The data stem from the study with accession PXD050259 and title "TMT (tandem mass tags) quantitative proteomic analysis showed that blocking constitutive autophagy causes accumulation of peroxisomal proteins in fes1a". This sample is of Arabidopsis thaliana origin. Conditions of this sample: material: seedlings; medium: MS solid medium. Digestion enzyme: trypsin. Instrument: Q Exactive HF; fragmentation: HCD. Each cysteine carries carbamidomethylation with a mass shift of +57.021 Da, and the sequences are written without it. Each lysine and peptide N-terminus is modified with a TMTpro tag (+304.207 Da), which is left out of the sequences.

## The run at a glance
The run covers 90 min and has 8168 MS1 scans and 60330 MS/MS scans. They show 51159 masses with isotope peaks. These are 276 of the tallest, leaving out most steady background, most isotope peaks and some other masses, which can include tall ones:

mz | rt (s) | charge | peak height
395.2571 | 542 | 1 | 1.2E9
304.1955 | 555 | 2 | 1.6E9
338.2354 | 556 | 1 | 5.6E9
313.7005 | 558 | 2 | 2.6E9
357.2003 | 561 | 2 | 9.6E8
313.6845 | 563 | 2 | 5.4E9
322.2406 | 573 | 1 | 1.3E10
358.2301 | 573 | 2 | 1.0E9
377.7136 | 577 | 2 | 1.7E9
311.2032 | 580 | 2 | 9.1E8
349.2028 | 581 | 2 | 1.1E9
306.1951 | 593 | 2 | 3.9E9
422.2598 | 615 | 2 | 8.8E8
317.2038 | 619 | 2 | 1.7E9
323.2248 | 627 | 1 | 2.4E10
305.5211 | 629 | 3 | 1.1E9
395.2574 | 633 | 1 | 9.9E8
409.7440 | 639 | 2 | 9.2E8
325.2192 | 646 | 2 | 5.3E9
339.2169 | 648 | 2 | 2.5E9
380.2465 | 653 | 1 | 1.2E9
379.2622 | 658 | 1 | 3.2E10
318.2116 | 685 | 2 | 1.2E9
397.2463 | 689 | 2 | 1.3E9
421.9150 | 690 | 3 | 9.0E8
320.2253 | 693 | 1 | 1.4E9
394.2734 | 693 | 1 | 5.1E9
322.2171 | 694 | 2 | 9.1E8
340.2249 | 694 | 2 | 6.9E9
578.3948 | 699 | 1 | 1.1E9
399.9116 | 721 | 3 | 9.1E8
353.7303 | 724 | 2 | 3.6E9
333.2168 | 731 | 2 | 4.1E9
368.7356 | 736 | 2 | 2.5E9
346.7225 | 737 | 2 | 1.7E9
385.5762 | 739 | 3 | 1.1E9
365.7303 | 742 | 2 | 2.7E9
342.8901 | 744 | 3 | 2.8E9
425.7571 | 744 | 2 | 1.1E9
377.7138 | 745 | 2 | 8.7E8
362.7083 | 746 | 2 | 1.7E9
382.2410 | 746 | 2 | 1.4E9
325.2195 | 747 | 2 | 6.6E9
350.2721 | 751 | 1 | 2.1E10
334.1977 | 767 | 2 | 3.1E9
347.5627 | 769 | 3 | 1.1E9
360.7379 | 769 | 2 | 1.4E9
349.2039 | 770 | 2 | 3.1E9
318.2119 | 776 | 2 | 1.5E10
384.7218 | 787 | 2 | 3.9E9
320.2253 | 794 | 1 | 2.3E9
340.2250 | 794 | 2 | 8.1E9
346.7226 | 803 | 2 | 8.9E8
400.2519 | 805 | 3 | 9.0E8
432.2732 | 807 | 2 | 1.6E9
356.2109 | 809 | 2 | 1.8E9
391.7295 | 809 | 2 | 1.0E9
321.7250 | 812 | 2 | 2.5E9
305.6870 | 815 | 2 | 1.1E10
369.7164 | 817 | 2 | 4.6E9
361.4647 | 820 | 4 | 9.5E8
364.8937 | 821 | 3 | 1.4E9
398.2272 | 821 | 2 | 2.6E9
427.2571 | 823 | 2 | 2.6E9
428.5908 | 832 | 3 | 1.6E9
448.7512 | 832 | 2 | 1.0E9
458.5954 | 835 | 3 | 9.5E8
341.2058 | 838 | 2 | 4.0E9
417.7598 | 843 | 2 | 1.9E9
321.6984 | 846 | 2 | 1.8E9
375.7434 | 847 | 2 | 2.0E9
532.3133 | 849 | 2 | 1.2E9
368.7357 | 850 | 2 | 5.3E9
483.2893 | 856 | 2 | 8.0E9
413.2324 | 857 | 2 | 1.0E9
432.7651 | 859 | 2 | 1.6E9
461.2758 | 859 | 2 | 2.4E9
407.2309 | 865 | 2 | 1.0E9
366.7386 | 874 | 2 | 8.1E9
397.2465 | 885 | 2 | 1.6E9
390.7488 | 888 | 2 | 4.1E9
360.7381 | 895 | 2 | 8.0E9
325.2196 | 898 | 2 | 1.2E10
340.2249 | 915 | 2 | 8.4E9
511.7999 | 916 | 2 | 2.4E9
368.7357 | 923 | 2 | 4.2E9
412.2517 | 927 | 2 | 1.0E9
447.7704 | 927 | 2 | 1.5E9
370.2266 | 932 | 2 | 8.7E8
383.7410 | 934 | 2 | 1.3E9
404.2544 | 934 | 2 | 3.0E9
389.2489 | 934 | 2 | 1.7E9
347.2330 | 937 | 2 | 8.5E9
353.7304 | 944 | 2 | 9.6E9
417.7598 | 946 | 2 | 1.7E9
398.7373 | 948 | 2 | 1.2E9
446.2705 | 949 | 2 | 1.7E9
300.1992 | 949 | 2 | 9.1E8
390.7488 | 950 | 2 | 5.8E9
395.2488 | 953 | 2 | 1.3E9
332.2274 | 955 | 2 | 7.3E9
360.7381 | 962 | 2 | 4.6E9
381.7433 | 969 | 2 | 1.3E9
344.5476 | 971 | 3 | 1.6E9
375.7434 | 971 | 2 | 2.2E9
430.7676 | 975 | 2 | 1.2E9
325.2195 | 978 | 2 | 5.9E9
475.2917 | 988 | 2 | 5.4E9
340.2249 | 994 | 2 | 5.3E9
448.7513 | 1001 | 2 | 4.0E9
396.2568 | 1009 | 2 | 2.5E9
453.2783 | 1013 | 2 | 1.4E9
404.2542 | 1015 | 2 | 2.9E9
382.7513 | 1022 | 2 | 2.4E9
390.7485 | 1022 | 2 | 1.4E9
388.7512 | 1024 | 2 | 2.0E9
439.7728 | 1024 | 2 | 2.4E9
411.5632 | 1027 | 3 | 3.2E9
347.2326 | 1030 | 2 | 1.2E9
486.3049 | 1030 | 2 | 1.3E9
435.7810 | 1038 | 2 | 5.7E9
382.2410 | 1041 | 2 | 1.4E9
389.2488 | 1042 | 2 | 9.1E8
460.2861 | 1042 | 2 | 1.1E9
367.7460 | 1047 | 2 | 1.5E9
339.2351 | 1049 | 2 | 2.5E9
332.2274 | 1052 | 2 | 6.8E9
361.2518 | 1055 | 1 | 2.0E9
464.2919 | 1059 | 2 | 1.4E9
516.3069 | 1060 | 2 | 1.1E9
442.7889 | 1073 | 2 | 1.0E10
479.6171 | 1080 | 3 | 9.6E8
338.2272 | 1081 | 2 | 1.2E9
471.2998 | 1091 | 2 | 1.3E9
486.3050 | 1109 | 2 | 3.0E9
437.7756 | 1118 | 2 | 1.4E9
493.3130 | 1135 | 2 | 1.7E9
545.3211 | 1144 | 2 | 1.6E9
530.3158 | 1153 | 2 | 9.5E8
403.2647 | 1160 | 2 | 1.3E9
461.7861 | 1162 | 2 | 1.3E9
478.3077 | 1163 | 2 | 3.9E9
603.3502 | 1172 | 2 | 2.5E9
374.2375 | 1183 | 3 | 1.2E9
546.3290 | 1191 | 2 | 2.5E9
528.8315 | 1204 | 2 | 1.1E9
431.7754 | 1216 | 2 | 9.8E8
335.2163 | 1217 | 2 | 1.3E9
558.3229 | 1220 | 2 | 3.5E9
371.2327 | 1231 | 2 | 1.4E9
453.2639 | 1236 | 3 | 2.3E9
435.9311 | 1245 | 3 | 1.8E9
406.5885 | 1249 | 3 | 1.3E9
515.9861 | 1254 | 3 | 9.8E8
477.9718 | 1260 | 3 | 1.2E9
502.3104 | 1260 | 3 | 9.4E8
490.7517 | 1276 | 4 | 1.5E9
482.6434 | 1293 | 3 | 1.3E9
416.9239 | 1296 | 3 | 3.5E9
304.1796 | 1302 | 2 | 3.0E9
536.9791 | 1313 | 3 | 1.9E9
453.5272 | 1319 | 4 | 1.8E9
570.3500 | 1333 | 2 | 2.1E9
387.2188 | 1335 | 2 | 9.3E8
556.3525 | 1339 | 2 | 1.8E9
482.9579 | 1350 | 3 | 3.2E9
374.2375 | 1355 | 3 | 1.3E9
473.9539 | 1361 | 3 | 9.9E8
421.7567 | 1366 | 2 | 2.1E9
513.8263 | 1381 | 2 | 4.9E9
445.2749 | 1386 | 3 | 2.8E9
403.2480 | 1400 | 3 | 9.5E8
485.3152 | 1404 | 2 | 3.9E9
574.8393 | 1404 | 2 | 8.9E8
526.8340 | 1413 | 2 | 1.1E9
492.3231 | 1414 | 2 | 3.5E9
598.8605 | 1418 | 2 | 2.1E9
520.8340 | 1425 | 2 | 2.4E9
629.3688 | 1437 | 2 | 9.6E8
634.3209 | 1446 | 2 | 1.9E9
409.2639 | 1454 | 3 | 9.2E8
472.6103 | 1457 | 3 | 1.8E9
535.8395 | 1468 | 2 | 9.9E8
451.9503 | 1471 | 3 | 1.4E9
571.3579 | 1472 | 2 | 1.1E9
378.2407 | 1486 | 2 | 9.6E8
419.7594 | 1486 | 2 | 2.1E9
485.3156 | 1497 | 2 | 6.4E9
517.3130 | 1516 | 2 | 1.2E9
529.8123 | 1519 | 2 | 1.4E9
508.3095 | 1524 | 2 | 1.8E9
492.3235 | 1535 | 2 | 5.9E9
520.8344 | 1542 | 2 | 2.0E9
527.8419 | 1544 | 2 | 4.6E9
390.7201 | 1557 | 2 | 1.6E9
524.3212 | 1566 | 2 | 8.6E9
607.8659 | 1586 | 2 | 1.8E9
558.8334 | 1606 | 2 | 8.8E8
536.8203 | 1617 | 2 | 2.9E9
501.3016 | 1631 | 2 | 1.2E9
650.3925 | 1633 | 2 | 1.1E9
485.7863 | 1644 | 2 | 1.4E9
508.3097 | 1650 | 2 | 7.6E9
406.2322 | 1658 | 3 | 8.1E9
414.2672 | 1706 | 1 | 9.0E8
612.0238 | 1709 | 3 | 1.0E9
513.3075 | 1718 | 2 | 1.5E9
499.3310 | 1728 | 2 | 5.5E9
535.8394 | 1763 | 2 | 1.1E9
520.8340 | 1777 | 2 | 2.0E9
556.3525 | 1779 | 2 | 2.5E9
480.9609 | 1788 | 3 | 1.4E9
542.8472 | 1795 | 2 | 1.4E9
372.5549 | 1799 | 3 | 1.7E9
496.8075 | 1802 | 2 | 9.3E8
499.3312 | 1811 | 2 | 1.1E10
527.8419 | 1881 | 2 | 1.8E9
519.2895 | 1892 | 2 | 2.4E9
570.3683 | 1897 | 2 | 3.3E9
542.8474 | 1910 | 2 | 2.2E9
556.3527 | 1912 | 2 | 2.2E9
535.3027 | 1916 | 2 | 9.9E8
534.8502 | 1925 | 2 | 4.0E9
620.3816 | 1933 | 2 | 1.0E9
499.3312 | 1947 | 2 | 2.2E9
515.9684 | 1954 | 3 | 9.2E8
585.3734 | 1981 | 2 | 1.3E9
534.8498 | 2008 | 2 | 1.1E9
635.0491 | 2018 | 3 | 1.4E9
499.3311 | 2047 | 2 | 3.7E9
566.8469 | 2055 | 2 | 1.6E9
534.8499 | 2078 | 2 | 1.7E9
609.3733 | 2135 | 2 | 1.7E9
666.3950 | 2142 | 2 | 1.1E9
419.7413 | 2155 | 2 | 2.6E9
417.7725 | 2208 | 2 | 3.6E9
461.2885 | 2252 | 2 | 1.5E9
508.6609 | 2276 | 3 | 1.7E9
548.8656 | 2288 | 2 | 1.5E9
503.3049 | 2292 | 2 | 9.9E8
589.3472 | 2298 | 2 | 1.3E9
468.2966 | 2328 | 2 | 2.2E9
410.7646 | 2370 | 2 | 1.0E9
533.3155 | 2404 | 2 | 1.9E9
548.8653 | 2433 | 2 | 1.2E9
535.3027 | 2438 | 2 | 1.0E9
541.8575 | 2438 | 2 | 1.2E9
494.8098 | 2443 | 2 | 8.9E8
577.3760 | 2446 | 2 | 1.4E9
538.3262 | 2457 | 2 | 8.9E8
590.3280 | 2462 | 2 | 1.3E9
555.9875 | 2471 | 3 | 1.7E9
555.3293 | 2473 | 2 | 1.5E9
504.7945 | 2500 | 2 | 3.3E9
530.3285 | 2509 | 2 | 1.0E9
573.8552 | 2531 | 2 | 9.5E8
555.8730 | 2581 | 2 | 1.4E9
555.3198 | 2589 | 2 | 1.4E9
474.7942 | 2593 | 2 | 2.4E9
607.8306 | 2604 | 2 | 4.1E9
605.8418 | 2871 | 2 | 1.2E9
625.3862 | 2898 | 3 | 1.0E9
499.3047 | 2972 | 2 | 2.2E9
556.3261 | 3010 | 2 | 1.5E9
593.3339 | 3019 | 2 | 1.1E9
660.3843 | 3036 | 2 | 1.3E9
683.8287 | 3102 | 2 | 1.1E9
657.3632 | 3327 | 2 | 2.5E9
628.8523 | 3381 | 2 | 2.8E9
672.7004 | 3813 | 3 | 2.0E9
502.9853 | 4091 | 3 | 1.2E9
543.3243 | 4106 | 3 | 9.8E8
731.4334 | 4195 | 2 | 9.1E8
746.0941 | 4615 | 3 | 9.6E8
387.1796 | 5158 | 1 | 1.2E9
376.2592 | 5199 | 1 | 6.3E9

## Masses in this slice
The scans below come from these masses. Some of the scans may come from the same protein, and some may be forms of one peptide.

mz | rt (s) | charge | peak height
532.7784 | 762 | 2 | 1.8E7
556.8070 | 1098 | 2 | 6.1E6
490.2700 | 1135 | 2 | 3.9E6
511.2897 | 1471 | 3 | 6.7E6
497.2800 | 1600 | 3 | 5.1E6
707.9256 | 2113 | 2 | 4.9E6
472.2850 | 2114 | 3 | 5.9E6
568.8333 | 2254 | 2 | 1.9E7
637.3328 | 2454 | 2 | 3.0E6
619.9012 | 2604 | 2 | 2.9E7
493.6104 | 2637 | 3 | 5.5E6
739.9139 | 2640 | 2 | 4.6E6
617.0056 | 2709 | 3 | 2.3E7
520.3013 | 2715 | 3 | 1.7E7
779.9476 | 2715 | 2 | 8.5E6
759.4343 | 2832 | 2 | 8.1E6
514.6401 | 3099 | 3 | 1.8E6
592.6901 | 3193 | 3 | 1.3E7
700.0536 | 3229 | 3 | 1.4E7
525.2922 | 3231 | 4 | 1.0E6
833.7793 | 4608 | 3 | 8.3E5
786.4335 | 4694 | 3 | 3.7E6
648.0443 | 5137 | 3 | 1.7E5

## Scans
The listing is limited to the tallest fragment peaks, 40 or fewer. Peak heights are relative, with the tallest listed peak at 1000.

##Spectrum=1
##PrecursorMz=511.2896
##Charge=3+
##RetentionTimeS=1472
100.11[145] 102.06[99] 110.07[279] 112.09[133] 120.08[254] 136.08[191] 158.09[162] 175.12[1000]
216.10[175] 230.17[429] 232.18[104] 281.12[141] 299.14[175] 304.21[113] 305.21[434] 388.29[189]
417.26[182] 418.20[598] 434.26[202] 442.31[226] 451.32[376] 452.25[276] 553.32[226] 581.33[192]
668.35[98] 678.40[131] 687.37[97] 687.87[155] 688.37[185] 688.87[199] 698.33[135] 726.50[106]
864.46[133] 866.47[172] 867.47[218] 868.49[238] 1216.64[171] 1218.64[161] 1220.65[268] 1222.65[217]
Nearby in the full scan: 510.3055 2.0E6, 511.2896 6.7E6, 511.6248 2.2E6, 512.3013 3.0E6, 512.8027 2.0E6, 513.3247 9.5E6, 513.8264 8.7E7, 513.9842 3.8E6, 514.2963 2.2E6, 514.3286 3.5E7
Match: KFNDNER via the M+1 peak (confidence 25%) / EIMSCRK (confidence 10%)
Source protein: DEAD-box ATP-dependent RNA helicase 50 (RH50, Q8GUG7), if the peptide is right
Ions assigned, assuming the first: y1 (175.12); y3 (418.20); whole tag (305.21); F immonium (120.08); y1-17 (158.09); R-17 immonium (112.09); E immonium (102.06)

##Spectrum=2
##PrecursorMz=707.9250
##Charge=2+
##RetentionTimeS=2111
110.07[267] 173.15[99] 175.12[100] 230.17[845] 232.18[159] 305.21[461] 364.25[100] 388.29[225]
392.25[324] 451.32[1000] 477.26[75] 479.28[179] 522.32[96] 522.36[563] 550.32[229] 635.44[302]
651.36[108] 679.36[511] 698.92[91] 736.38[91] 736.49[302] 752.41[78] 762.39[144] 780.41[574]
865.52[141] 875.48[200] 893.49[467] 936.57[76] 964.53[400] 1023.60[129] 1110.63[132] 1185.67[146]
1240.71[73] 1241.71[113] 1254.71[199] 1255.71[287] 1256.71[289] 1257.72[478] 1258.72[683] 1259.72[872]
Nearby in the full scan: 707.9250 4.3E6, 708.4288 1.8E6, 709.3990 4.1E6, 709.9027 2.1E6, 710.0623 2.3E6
Match: SSAETLAK (confidence 99%)
Source protein: Sterol 3-beta-glucosyltransferase UGT80A2 (UGT80A2, Q9M8Z7)
Ions assigned: y1 (451.32); b5 (780.41); y2 (522.36); b4 (679.36); b6 (893.49); whole tag (305.21); b7 (964.53); b1 (392.25); y3 (635.44); y4 (736.49); b3 (550.32); b6-18 (875.48); b2 (479.28); b5-18 (762.39); y7 (1023.60); a4 (651.36); a1 (364.25); a3 (522.32); precursor-18^2 (698.92); a5 (752.41); y6 (936.57)

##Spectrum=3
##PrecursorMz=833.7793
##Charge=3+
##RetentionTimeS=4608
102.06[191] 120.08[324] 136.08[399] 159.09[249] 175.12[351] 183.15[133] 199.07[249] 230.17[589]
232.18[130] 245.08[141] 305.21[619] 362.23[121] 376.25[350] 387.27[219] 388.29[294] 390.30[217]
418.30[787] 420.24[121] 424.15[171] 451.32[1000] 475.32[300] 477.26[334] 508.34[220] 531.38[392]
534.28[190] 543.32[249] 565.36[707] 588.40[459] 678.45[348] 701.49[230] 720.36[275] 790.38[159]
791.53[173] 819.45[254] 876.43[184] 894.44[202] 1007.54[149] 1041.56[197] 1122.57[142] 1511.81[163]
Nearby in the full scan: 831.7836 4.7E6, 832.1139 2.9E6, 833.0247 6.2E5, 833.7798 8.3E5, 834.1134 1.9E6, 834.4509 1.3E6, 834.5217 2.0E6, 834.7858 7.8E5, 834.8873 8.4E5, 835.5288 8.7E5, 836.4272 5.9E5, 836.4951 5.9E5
Match: GN(deam)GWSSLDETNLELLNK (confidence 99%)
Source protein: Mevalonate kinase (At5g27450, P46086)
Ions assigned: y1 (451.32); y2 (565.36); whole tag (305.21); y3 (678.45); b2 (477.26); b4 (720.36); W immonium (159.09); E immonium (102.06); b3 (534.28); y4 (791.53); b1 (362.23)

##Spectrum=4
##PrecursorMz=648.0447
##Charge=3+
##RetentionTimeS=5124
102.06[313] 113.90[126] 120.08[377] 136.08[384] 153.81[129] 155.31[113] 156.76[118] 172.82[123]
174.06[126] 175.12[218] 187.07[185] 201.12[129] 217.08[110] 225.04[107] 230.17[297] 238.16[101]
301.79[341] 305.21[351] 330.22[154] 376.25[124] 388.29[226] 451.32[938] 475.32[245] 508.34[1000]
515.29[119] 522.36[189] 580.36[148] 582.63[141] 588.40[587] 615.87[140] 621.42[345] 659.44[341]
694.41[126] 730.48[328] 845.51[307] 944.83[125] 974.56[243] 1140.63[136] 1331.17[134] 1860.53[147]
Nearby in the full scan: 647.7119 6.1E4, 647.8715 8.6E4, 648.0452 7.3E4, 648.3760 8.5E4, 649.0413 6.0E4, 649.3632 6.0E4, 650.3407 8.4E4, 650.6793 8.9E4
Match: no peptide assigned

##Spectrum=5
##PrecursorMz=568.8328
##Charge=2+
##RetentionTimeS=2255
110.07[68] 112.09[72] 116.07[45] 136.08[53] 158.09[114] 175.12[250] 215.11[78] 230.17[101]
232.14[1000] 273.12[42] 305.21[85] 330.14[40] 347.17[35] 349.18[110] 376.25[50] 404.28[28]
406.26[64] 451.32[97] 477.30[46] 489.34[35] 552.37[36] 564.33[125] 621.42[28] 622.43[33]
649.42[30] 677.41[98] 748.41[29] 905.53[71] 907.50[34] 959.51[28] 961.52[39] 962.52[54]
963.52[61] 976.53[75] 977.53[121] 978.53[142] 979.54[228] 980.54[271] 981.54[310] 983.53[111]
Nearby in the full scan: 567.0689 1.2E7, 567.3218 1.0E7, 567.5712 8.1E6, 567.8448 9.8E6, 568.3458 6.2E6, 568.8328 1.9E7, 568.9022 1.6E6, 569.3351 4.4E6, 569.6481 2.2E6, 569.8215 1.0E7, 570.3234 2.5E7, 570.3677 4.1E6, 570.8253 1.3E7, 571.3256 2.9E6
Match: TASIIDGR (confidence 99%)
Source protein: Acetylglutamate kinase, chloroplastic (NAGK, Q9SCL7)
Ions assigned: y2 (232.14); y1 (175.12); b3 (564.33); y1-17 (158.09); b4 (677.41); whole tag (305.21); y2-17 (215.11); R-17 immonium (112.09); b6 (905.53); b1 (406.26); b2 (477.30); y3-17 (330.14); y3 (347.17); a4 (649.42)

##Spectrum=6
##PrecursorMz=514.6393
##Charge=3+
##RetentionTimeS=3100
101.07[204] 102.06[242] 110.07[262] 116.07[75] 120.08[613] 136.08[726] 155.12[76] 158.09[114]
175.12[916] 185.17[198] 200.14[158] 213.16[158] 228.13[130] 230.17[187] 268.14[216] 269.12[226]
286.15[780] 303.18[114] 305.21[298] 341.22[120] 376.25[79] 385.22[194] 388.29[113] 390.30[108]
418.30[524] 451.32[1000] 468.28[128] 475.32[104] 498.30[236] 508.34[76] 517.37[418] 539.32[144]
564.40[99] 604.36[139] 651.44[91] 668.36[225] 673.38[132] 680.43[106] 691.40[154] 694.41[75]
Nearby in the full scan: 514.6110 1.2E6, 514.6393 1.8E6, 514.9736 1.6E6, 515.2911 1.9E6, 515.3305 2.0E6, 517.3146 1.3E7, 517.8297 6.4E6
Match: LGESAESLK (confidence 99%)
Source protein: WPP domain-interacting tail-anchored protein 2 (WIT2, A8MQR0)
Ions assigned: y1 (451.32); b1 (418.30); whole tag (305.21); E immonium (102.06); b4 (691.40); b3 (604.36); b4-18 (673.38); a1 (390.30); b2 (475.32); y2 (564.40); y3 (651.44)

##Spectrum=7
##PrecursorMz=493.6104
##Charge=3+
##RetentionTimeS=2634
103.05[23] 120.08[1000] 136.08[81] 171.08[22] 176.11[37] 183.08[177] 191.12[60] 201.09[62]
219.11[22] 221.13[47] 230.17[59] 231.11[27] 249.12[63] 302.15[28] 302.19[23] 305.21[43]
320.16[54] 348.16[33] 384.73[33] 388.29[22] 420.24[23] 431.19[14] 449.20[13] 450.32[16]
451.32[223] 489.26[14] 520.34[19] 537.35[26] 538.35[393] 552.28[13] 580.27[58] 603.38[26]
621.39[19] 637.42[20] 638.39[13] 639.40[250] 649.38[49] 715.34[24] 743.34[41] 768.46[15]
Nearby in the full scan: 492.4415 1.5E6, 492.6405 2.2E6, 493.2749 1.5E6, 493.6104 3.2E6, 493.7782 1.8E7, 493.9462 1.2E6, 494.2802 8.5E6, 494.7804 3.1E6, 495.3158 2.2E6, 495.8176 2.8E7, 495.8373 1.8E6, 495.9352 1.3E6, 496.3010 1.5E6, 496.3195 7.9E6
Match: DCYVVSK (confidence 99%)
Source protein: N-acetyltransferase domain-containing protein (AXX17_At5g11070, A0A178UG73)
Ions assigned: y2 (538.35); y1 (451.32); Y immonium (136.08); b2 (580.27); whole tag (305.21); b3 (743.34); a3 (715.34); b1 (420.24); y3 (637.42); y2-18 (520.34); a2 (552.28)

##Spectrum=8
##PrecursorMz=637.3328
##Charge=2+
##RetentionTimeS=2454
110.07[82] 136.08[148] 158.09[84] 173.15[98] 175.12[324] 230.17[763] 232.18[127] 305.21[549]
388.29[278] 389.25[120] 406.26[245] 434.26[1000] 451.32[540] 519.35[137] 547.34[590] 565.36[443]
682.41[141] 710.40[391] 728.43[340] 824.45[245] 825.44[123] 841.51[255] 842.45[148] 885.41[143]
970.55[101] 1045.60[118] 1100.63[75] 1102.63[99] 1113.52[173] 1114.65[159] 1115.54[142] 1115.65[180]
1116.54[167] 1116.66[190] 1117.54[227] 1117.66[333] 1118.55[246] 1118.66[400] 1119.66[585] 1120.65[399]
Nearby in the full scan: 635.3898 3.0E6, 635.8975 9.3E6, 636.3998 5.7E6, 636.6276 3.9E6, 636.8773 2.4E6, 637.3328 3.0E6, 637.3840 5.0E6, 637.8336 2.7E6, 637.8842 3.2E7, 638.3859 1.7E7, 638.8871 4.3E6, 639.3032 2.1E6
Match: FCSGEITR (confidence 90%)
Source protein: Mevalonate kinase (At5g27450, P46086)
Ions assigned: whole tag (305.21); y1 (175.12); b5 (885.41); y3 (389.25); y1-17 (158.09)

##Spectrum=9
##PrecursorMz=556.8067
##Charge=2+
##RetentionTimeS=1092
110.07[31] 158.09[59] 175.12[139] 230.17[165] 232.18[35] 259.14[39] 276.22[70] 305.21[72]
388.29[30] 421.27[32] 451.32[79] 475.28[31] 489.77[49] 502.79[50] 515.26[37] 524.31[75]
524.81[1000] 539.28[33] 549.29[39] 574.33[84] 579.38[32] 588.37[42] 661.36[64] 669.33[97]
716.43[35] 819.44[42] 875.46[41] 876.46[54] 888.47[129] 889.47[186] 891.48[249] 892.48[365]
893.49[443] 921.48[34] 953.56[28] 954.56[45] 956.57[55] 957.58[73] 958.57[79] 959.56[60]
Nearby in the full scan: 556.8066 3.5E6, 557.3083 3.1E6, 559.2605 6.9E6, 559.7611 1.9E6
Match: M(ox)SLQGTR (confidence 90%)
Source protein: 26S proteasome regulatory subunit RPN13 (RPN13, O48726)
Ions assigned: precursor-64^2 (524.81); y1 (175.12); y5 (574.33); whole tag (305.21); y6 (661.36); y1-17 (158.09); b5-18 (819.44); b3-64 (588.37); y2-17 (259.14); b4-64 (716.43); b6-17 (921.48); b2 (539.28); b2-64 (475.28)

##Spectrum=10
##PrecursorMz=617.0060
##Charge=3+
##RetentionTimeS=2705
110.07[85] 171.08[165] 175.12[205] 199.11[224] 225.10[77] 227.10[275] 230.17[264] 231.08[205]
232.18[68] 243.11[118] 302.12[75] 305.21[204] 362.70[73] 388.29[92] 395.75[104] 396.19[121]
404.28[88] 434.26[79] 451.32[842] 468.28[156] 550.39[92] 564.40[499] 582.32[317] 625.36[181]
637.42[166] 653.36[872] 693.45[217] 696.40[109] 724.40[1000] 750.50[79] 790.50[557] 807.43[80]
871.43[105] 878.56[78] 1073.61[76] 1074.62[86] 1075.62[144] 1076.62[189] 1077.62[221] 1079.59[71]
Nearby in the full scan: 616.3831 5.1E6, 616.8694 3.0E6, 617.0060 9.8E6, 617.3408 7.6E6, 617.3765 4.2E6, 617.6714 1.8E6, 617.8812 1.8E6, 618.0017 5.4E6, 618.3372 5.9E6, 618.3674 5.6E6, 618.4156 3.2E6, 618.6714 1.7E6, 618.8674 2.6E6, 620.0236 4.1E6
Match: YGGAAM(ox)TSPELK (confidence 99%)
Source protein: Acetylglutamate kinase, chloroplastic (NAGK, Q9SCL7)
Ions assigned: b5 (724.40); b4 (653.36); y1 (451.32); y4 (790.50); y2 (564.40); b3 (582.32); int PE (227.10); int PE-28 (199.11); y3 (693.45); whole tag (305.21); a4 (625.36); b1 (468.28); a5 (696.40); b6 (871.43); y4^2 (395.75); b6-64 (807.43)

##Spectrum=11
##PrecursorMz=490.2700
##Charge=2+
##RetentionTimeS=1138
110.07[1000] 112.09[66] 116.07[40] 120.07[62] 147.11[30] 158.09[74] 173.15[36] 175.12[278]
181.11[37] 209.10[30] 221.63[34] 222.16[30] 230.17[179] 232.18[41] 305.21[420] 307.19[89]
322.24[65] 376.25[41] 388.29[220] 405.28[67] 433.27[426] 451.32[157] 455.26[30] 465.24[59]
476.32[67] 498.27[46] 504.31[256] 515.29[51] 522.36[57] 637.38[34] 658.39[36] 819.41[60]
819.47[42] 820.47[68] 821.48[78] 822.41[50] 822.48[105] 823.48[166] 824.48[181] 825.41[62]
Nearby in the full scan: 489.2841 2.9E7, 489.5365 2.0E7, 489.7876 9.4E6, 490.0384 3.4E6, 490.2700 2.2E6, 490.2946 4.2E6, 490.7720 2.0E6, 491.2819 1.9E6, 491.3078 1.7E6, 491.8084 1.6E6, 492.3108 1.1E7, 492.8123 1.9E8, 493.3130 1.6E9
Match: no peptide assigned

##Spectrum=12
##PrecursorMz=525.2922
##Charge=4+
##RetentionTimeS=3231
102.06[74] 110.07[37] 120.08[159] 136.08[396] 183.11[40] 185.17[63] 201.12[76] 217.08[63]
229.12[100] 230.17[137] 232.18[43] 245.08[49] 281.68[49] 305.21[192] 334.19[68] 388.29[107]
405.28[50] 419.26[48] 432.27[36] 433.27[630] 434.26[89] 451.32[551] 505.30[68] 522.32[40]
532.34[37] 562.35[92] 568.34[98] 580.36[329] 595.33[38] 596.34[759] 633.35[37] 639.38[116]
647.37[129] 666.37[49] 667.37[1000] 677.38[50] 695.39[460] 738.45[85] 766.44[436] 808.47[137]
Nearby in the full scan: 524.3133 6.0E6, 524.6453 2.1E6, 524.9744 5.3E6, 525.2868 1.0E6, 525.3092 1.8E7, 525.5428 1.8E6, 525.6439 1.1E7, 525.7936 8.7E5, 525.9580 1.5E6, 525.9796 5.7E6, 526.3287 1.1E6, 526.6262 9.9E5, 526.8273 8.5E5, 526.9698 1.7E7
Match: EAQPSSIVDEMRK (confidence 90%)
Source protein: Eukaryotic translation initiation factor 6-2 (EIF6-2, Q9M060)
Ions assigned: y1 (451.32); whole tag (305.21); b1 (434.26); y3 (738.45); E immonium (102.06); b2 (505.30); b3 (633.35)

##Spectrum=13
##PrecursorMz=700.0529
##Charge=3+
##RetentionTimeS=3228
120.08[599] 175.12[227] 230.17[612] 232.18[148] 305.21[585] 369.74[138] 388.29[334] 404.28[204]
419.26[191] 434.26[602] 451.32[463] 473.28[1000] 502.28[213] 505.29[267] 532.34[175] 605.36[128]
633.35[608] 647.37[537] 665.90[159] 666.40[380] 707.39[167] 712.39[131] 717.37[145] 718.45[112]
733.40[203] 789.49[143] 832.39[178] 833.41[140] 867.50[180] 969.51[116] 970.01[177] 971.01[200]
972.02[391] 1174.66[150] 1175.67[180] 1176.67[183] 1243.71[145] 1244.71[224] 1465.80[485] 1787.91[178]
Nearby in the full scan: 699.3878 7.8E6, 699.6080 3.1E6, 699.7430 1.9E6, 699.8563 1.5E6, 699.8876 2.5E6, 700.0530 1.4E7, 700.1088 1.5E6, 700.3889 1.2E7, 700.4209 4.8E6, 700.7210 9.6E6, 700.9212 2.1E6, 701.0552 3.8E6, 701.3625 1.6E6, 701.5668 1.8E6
The same neutral mass as scan 12, at another charge and at about the same time. Shared peaks include that scan's b1, b2, b3 and y1.
Match: EAQPSSIVDEMRK (confidence 99%)
Source protein: Eukaryotic translation initiation factor 6-2 (EIF6-2, Q9M060)
Ions assigned: b3 (633.35); b1 (434.26); whole tag (305.21); y10 (1465.80); y1 (451.32); b2 (505.29); y10^2 (733.40); y7-18 (1176.67); y4 (867.50); y3^2 (369.74); a3 (605.36)

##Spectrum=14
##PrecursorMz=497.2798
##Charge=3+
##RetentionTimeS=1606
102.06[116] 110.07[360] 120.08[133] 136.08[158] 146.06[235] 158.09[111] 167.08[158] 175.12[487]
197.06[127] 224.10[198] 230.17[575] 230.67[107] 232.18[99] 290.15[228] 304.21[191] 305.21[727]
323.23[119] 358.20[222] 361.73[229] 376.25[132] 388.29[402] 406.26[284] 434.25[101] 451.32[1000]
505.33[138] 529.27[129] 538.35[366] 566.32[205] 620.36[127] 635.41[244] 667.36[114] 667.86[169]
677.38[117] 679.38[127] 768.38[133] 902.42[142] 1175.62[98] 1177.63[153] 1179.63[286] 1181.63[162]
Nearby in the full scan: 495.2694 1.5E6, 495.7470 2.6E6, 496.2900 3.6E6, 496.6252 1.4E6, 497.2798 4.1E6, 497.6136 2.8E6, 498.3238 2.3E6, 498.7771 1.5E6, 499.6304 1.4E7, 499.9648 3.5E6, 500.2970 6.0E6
Match: FNSDDRK (confidence 95%)
Source protein: 26S proteasome regulatory subunit RPN13 (RPN13, O48726)
Ions assigned: y1 (451.32); whole tag (305.21); y3^2 (361.73); b2 (566.32); y2^2 (304.21); F immonium (120.08); b4 (768.38)

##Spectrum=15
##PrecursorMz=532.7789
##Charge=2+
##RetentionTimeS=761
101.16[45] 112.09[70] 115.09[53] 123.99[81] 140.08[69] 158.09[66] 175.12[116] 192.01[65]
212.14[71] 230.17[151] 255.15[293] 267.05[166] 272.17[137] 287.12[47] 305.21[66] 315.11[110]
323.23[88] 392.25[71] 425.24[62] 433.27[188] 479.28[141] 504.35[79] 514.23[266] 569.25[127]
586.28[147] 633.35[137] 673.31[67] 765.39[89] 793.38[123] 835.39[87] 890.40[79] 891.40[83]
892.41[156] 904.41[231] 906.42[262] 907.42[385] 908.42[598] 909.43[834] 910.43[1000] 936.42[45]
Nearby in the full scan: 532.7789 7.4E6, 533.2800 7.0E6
Match: SSPGCPR (confidence 99%)
Source protein: DEAD-box ATP-dependent RNA helicase 50 (RH50, Q8GUG7)
Ions assigned: y2-17 (255.15); y5 (586.28); b2 (479.28); y2 (272.17); b4 (633.35); y5-17 (569.25); b5 (793.38); y1 (175.12); int PGC (315.11); a5 (765.39); b1 (392.25); R-17 immonium (112.09); y6 (673.31); whole tag (305.21); y1-17 (158.09)

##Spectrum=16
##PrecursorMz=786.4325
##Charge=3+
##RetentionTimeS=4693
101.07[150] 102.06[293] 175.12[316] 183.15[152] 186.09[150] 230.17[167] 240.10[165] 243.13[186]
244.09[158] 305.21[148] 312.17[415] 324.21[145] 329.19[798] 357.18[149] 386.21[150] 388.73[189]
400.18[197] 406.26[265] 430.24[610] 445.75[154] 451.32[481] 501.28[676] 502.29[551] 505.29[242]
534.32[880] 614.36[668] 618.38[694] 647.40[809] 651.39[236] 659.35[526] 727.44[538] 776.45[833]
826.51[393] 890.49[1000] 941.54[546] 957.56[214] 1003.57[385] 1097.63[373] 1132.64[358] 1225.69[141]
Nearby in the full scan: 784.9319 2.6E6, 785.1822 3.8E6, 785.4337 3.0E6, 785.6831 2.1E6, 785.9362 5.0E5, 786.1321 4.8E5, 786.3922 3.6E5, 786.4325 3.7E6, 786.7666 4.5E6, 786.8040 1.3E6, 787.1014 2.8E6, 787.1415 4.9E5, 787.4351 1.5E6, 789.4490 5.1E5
Match: TQLENLEQGVDVLIATPGR (confidence 90%)
Source protein: DEAD-box ATP-dependent RNA helicase 50 (RH50, Q8GUG7)
Ions assigned: b5 (890.49); b2 (534.32); b4 (776.45); b3 (647.40); y3 (329.19); y5 (501.28); y6 (614.36); y4 (430.24); y9 (941.54); y7 (727.44); y3-17 (312.17); y8 (826.51); b6 (1003.57); y11 (1097.63); y1 (175.12); E immonium (102.06); b1 (406.26); int QGVD (400.18); int LE (243.13); int EN (244.09); Q immonium (101.07); int QG (186.09); int LEN (357.18); whole tag (305.21); y12 (1225.69)

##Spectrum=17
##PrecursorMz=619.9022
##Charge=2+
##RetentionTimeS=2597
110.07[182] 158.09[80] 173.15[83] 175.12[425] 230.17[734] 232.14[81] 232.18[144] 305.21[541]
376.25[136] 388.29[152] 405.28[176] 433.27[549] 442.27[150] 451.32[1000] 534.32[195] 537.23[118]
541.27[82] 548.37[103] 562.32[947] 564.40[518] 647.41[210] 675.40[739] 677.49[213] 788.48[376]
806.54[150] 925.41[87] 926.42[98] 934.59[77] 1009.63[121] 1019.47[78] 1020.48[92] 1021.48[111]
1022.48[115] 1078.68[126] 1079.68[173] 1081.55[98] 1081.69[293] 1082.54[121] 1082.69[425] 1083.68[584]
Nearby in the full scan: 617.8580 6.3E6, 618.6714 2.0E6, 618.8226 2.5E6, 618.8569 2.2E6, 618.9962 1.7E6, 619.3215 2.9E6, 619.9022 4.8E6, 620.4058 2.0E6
Match: no confident match

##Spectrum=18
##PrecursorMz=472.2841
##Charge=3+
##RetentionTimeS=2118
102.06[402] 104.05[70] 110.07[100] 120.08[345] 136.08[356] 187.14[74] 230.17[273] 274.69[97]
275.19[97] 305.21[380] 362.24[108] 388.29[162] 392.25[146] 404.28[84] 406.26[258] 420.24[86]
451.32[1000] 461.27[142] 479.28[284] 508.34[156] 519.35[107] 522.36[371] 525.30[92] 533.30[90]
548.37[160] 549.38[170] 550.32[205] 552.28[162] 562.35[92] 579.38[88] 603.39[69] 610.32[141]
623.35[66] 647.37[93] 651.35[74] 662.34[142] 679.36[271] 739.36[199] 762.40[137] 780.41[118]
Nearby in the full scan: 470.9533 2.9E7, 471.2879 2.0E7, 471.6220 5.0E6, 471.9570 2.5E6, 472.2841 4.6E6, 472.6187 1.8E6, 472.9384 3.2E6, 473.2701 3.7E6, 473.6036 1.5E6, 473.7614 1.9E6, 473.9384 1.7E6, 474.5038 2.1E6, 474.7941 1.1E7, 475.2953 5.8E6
The same neutral mass as scan 2, in a different charge state and at about the same time. The peaks in common include that scan's b1, b2, b3, b4, b5, y1 and y2.
Match: SSAETLAK (confidence 99%)
Source protein: Sterol 3-beta-glucosyltransferase UGT80A2 (UGT80A2, Q9M8Z7)
Ions assigned: y1 (451.32); E immonium (102.06); whole tag (305.21); y2 (522.36); b2 (479.28); b4 (679.36); b3 (550.32); b1 (392.25); b2-18 (461.27); b5-18 (762.40); b5 (780.41)

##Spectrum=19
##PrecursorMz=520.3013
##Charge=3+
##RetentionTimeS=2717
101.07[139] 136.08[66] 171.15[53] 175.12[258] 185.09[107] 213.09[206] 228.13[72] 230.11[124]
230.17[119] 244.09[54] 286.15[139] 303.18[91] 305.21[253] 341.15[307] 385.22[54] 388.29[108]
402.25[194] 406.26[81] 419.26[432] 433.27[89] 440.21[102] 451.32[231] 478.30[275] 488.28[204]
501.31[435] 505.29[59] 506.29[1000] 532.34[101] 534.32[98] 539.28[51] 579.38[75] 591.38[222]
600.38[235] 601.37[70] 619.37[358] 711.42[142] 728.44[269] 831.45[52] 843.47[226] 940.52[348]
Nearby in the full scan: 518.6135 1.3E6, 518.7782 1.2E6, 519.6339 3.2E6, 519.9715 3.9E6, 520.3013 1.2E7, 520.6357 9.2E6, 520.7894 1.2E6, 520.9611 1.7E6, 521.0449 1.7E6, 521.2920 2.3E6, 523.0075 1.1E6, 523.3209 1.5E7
Match: NSLPDQVVVQR (confidence 99%)
Source protein: Eukaryotic translation initiation factor 6-2 (EIF6-2, Q9M060)
Ions assigned: b2 (506.29); y4 (501.31); b1 (419.26); b3 (619.37); y8 (940.52); int PDQ (341.15); a2 (478.30); y6 (728.44); y1 (175.12); whole tag (305.21); y5 (600.38); y7 (843.47); a3 (591.38); int PD (213.09); b2-18 (488.28); y3 (402.25); y6-17 (711.42); Q immonium (101.07); y2-17 (286.15); int PD-28 (185.09); int PDQV (440.21); y2 (303.18); int QV (228.13); y3-17 (385.22); int DQ (244.09); b5 (831.45); int PDQVV (539.28)

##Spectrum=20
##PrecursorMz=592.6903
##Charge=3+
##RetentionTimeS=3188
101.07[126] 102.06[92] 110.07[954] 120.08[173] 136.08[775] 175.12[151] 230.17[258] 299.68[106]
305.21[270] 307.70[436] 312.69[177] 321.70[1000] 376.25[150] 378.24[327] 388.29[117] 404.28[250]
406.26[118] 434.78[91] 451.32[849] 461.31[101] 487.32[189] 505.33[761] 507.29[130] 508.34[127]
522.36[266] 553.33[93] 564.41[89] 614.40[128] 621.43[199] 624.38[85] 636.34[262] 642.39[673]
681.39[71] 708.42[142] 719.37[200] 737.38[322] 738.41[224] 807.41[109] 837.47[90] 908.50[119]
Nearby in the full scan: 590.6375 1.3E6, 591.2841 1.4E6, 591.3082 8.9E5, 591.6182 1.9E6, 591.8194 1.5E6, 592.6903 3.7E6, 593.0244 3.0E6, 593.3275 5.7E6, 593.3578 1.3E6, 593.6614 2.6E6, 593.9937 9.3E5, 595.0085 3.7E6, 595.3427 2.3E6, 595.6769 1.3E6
Match: VTHILAEDAAK (confidence 99%)
Source protein: Sterol 3-beta-glucosyltransferase UGT80A2 (UGT80A2, Q9M8Z7)
Ions assigned: b3^2 (321.70); H immonium (110.07); y1 (451.32); b2 (505.33); b3 (642.39); b4^2 (378.24); whole tag (305.21); y2 (522.36); b1 (404.28); b2-18 (487.32); b3-18^2 (312.69); y4 (708.42); a3 (614.40); y6 (908.50); E immonium (102.06); b5^2 (434.78); y5 (837.47); b3-18 (624.38)

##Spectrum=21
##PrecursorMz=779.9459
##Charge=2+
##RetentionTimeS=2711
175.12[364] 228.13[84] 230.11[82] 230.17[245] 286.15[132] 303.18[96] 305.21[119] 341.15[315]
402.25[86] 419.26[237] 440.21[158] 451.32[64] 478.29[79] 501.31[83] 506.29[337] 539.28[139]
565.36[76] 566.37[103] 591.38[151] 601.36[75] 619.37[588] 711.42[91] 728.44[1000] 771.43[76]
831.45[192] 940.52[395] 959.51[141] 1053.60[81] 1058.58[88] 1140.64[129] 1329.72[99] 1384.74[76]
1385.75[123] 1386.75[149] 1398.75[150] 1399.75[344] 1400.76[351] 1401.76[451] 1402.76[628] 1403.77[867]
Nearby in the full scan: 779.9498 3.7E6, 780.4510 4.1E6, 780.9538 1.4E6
Same neutral mass as scan 19, at another charge and at about the same time. Recurring here: scan 19's b3, b5, y1, y2, y3, y4, y6 and y8.
Match: NSLPDQVVVQR (confidence 99%)
Source protein: Eukaryotic translation initiation factor 6-2 (EIF6-2, Q9M060)
Ions assigned: y6 (728.44); b3 (619.37); y8 (940.52); y1 (175.12); b2 (506.29); int PDQ (341.15); b1 (419.26); b5 (831.45); int PDQV (440.21); a3 (591.38); b6 (959.51); int PDQVV (539.28); y2-17 (286.15); y10 (1140.64); whole tag (305.21); y2 (303.18); y6-17 (711.42); b7 (1058.58); y3 (402.25); int QV (228.13); y4 (501.31); y9 (1053.60); a2 (478.29); precursor-17^2 (771.43); b3-18 (601.36)

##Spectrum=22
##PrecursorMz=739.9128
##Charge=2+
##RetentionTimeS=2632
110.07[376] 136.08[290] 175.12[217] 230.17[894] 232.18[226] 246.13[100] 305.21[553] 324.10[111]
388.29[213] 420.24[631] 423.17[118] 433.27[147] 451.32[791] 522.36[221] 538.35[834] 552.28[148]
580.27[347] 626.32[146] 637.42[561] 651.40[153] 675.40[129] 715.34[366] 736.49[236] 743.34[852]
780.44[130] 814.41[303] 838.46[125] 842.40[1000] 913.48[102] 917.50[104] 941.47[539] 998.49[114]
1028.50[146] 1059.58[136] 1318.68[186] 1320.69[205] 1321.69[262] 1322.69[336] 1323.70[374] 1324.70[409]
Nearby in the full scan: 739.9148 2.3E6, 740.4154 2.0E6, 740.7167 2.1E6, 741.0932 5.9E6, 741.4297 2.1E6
Same neutral mass as scan 7, in a different charge state and at about the same time. The peaks in common include scan 7's b1, b2, b3, y1, y2 and y3.
Match: DCYVVSK (confidence 99%)
Source protein: N-acetyltransferase domain-containing protein (AXX17_At5g11070, A0A178UG73)
Ions assigned: b4 (842.40); b3 (743.34); y2 (538.35); y1 (451.32); b1 (420.24); y3 (637.42); whole tag (305.21); b5 (941.47); a3 (715.34); b2 (580.27); a4 (814.41); Y immonium (136.08); y4 (736.49); a2 (552.28); b6 (1028.50); y6 (1059.58); int CYV (423.17); int CY (324.10); a5 (913.48)

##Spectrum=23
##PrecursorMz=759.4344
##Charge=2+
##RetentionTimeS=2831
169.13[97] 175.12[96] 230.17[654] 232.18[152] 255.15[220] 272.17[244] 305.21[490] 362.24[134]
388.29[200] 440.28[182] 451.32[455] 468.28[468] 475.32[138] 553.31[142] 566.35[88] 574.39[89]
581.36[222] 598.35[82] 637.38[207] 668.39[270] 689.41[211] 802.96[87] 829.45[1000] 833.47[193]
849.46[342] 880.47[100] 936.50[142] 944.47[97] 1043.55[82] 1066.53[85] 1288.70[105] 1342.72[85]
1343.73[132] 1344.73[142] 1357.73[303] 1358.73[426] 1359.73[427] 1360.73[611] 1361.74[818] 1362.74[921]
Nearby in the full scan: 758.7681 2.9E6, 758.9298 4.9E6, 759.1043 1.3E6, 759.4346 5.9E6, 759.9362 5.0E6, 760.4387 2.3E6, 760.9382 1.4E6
Match: GLVDSGVSQVPR (confidence 99%)
Source protein: 1-aminocyclopropane-1-carboxylate oxidase homolog 3 (At1g06650, Q8H1S4)
Ions assigned: y8 (829.45); whole tag (305.21); y2 (272.17); y2-17 (255.15); b4 (689.41); b6 (833.47); b2 (475.32); b1 (362.24); y9 (944.47); y1 (175.12); b3 (574.39); y10 (1043.55)

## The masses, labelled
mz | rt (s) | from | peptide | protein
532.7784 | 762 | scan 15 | SSPGCPR | RH50
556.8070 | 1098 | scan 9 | M(ox)SLQGTR | RPN13
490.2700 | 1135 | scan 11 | unassigned | -
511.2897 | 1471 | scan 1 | KFNDNER via the M+1 peak (only a guess) | RH50, if the peptide is right
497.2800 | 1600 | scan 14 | FNSDDRK | RPN13
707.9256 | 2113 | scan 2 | SSAETLAK | UGT80A2
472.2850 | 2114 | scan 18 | SSAETLAK | UGT80A2
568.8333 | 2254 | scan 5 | TASIIDGR | NAGK
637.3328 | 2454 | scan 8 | FCSGEITR | At5g27450
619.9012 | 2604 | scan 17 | unassigned | -
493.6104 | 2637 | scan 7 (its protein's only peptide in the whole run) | DCYVVSK | N-acetyltransferase domain-containing protein (A0A178UG73) (rests on one peptide)
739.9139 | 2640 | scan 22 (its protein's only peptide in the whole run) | DCYVVSK | N-acetyltransferase domain-containing protein (A0A178UG73) (rests on one peptide)
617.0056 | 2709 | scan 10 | YGGAAM(ox)TSPELK | NAGK
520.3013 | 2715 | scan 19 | NSLPDQVVVQR | EIF6-2
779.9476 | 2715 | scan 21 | NSLPDQVVVQR | EIF6-2
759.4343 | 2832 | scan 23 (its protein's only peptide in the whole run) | GLVDSGVSQVPR | At1g06650 (rests on one peptide)
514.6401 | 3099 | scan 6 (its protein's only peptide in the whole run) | LGESAESLK | WIT2 (rests on one peptide)
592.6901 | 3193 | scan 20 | VTHILAEDAAK | UGT80A2
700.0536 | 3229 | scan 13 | EAQPSSIVDEMRK | EIF6-2
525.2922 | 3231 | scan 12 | EAQPSSIVDEMRK | EIF6-2
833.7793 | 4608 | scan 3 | GN(deam)GWSSLDETNLELLNK | At5g27450
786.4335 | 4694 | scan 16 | TQLENLEQGVDVLIATPGR | RH50
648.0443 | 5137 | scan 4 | unassigned | -

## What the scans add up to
- Scans 2, 18 and 20: 2 peptides of Sterol 3-beta-glucosyltransferase UGT80A2 (UGT80A2, Q9M8Z7). These scans cover residues 115-125 and 584-591 of its 637 residues.
- Scans 3 and 8: 2 peptides of Mevalonate kinase (At5g27450, P46086). These scans cover residues 171-187 and 216-223 of its 378 residues.
- Scans 5 and 10: 2 peptides of Acetylglutamate kinase, chloroplastic (NAGK, Q9SCL7). These scans cover residues 92-103 and 319-326 of its 347 residues.
- Scans 9 and 14: 2 peptides of 26S proteasome regulatory subunit RPN13 (RPN13, O48726). These scans cover residues 22-28 and 88-94 of its 300 residues.
- Scans 12, 13, 19 and 21: 2 peptides of Eukaryotic translation initiation factor 6-2 (EIF6-2, Q9M060). These scans cover residues 86-96 and 226-238 of its 245 residues.
- Scans 15 and 16: 2 peptides of DEAD-box ATP-dependent RNA helicase 50 (RH50, Q8GUG7). These scans cover residues 447-453 and 494-512 of its 781 residues. Scan 1 may belong here too.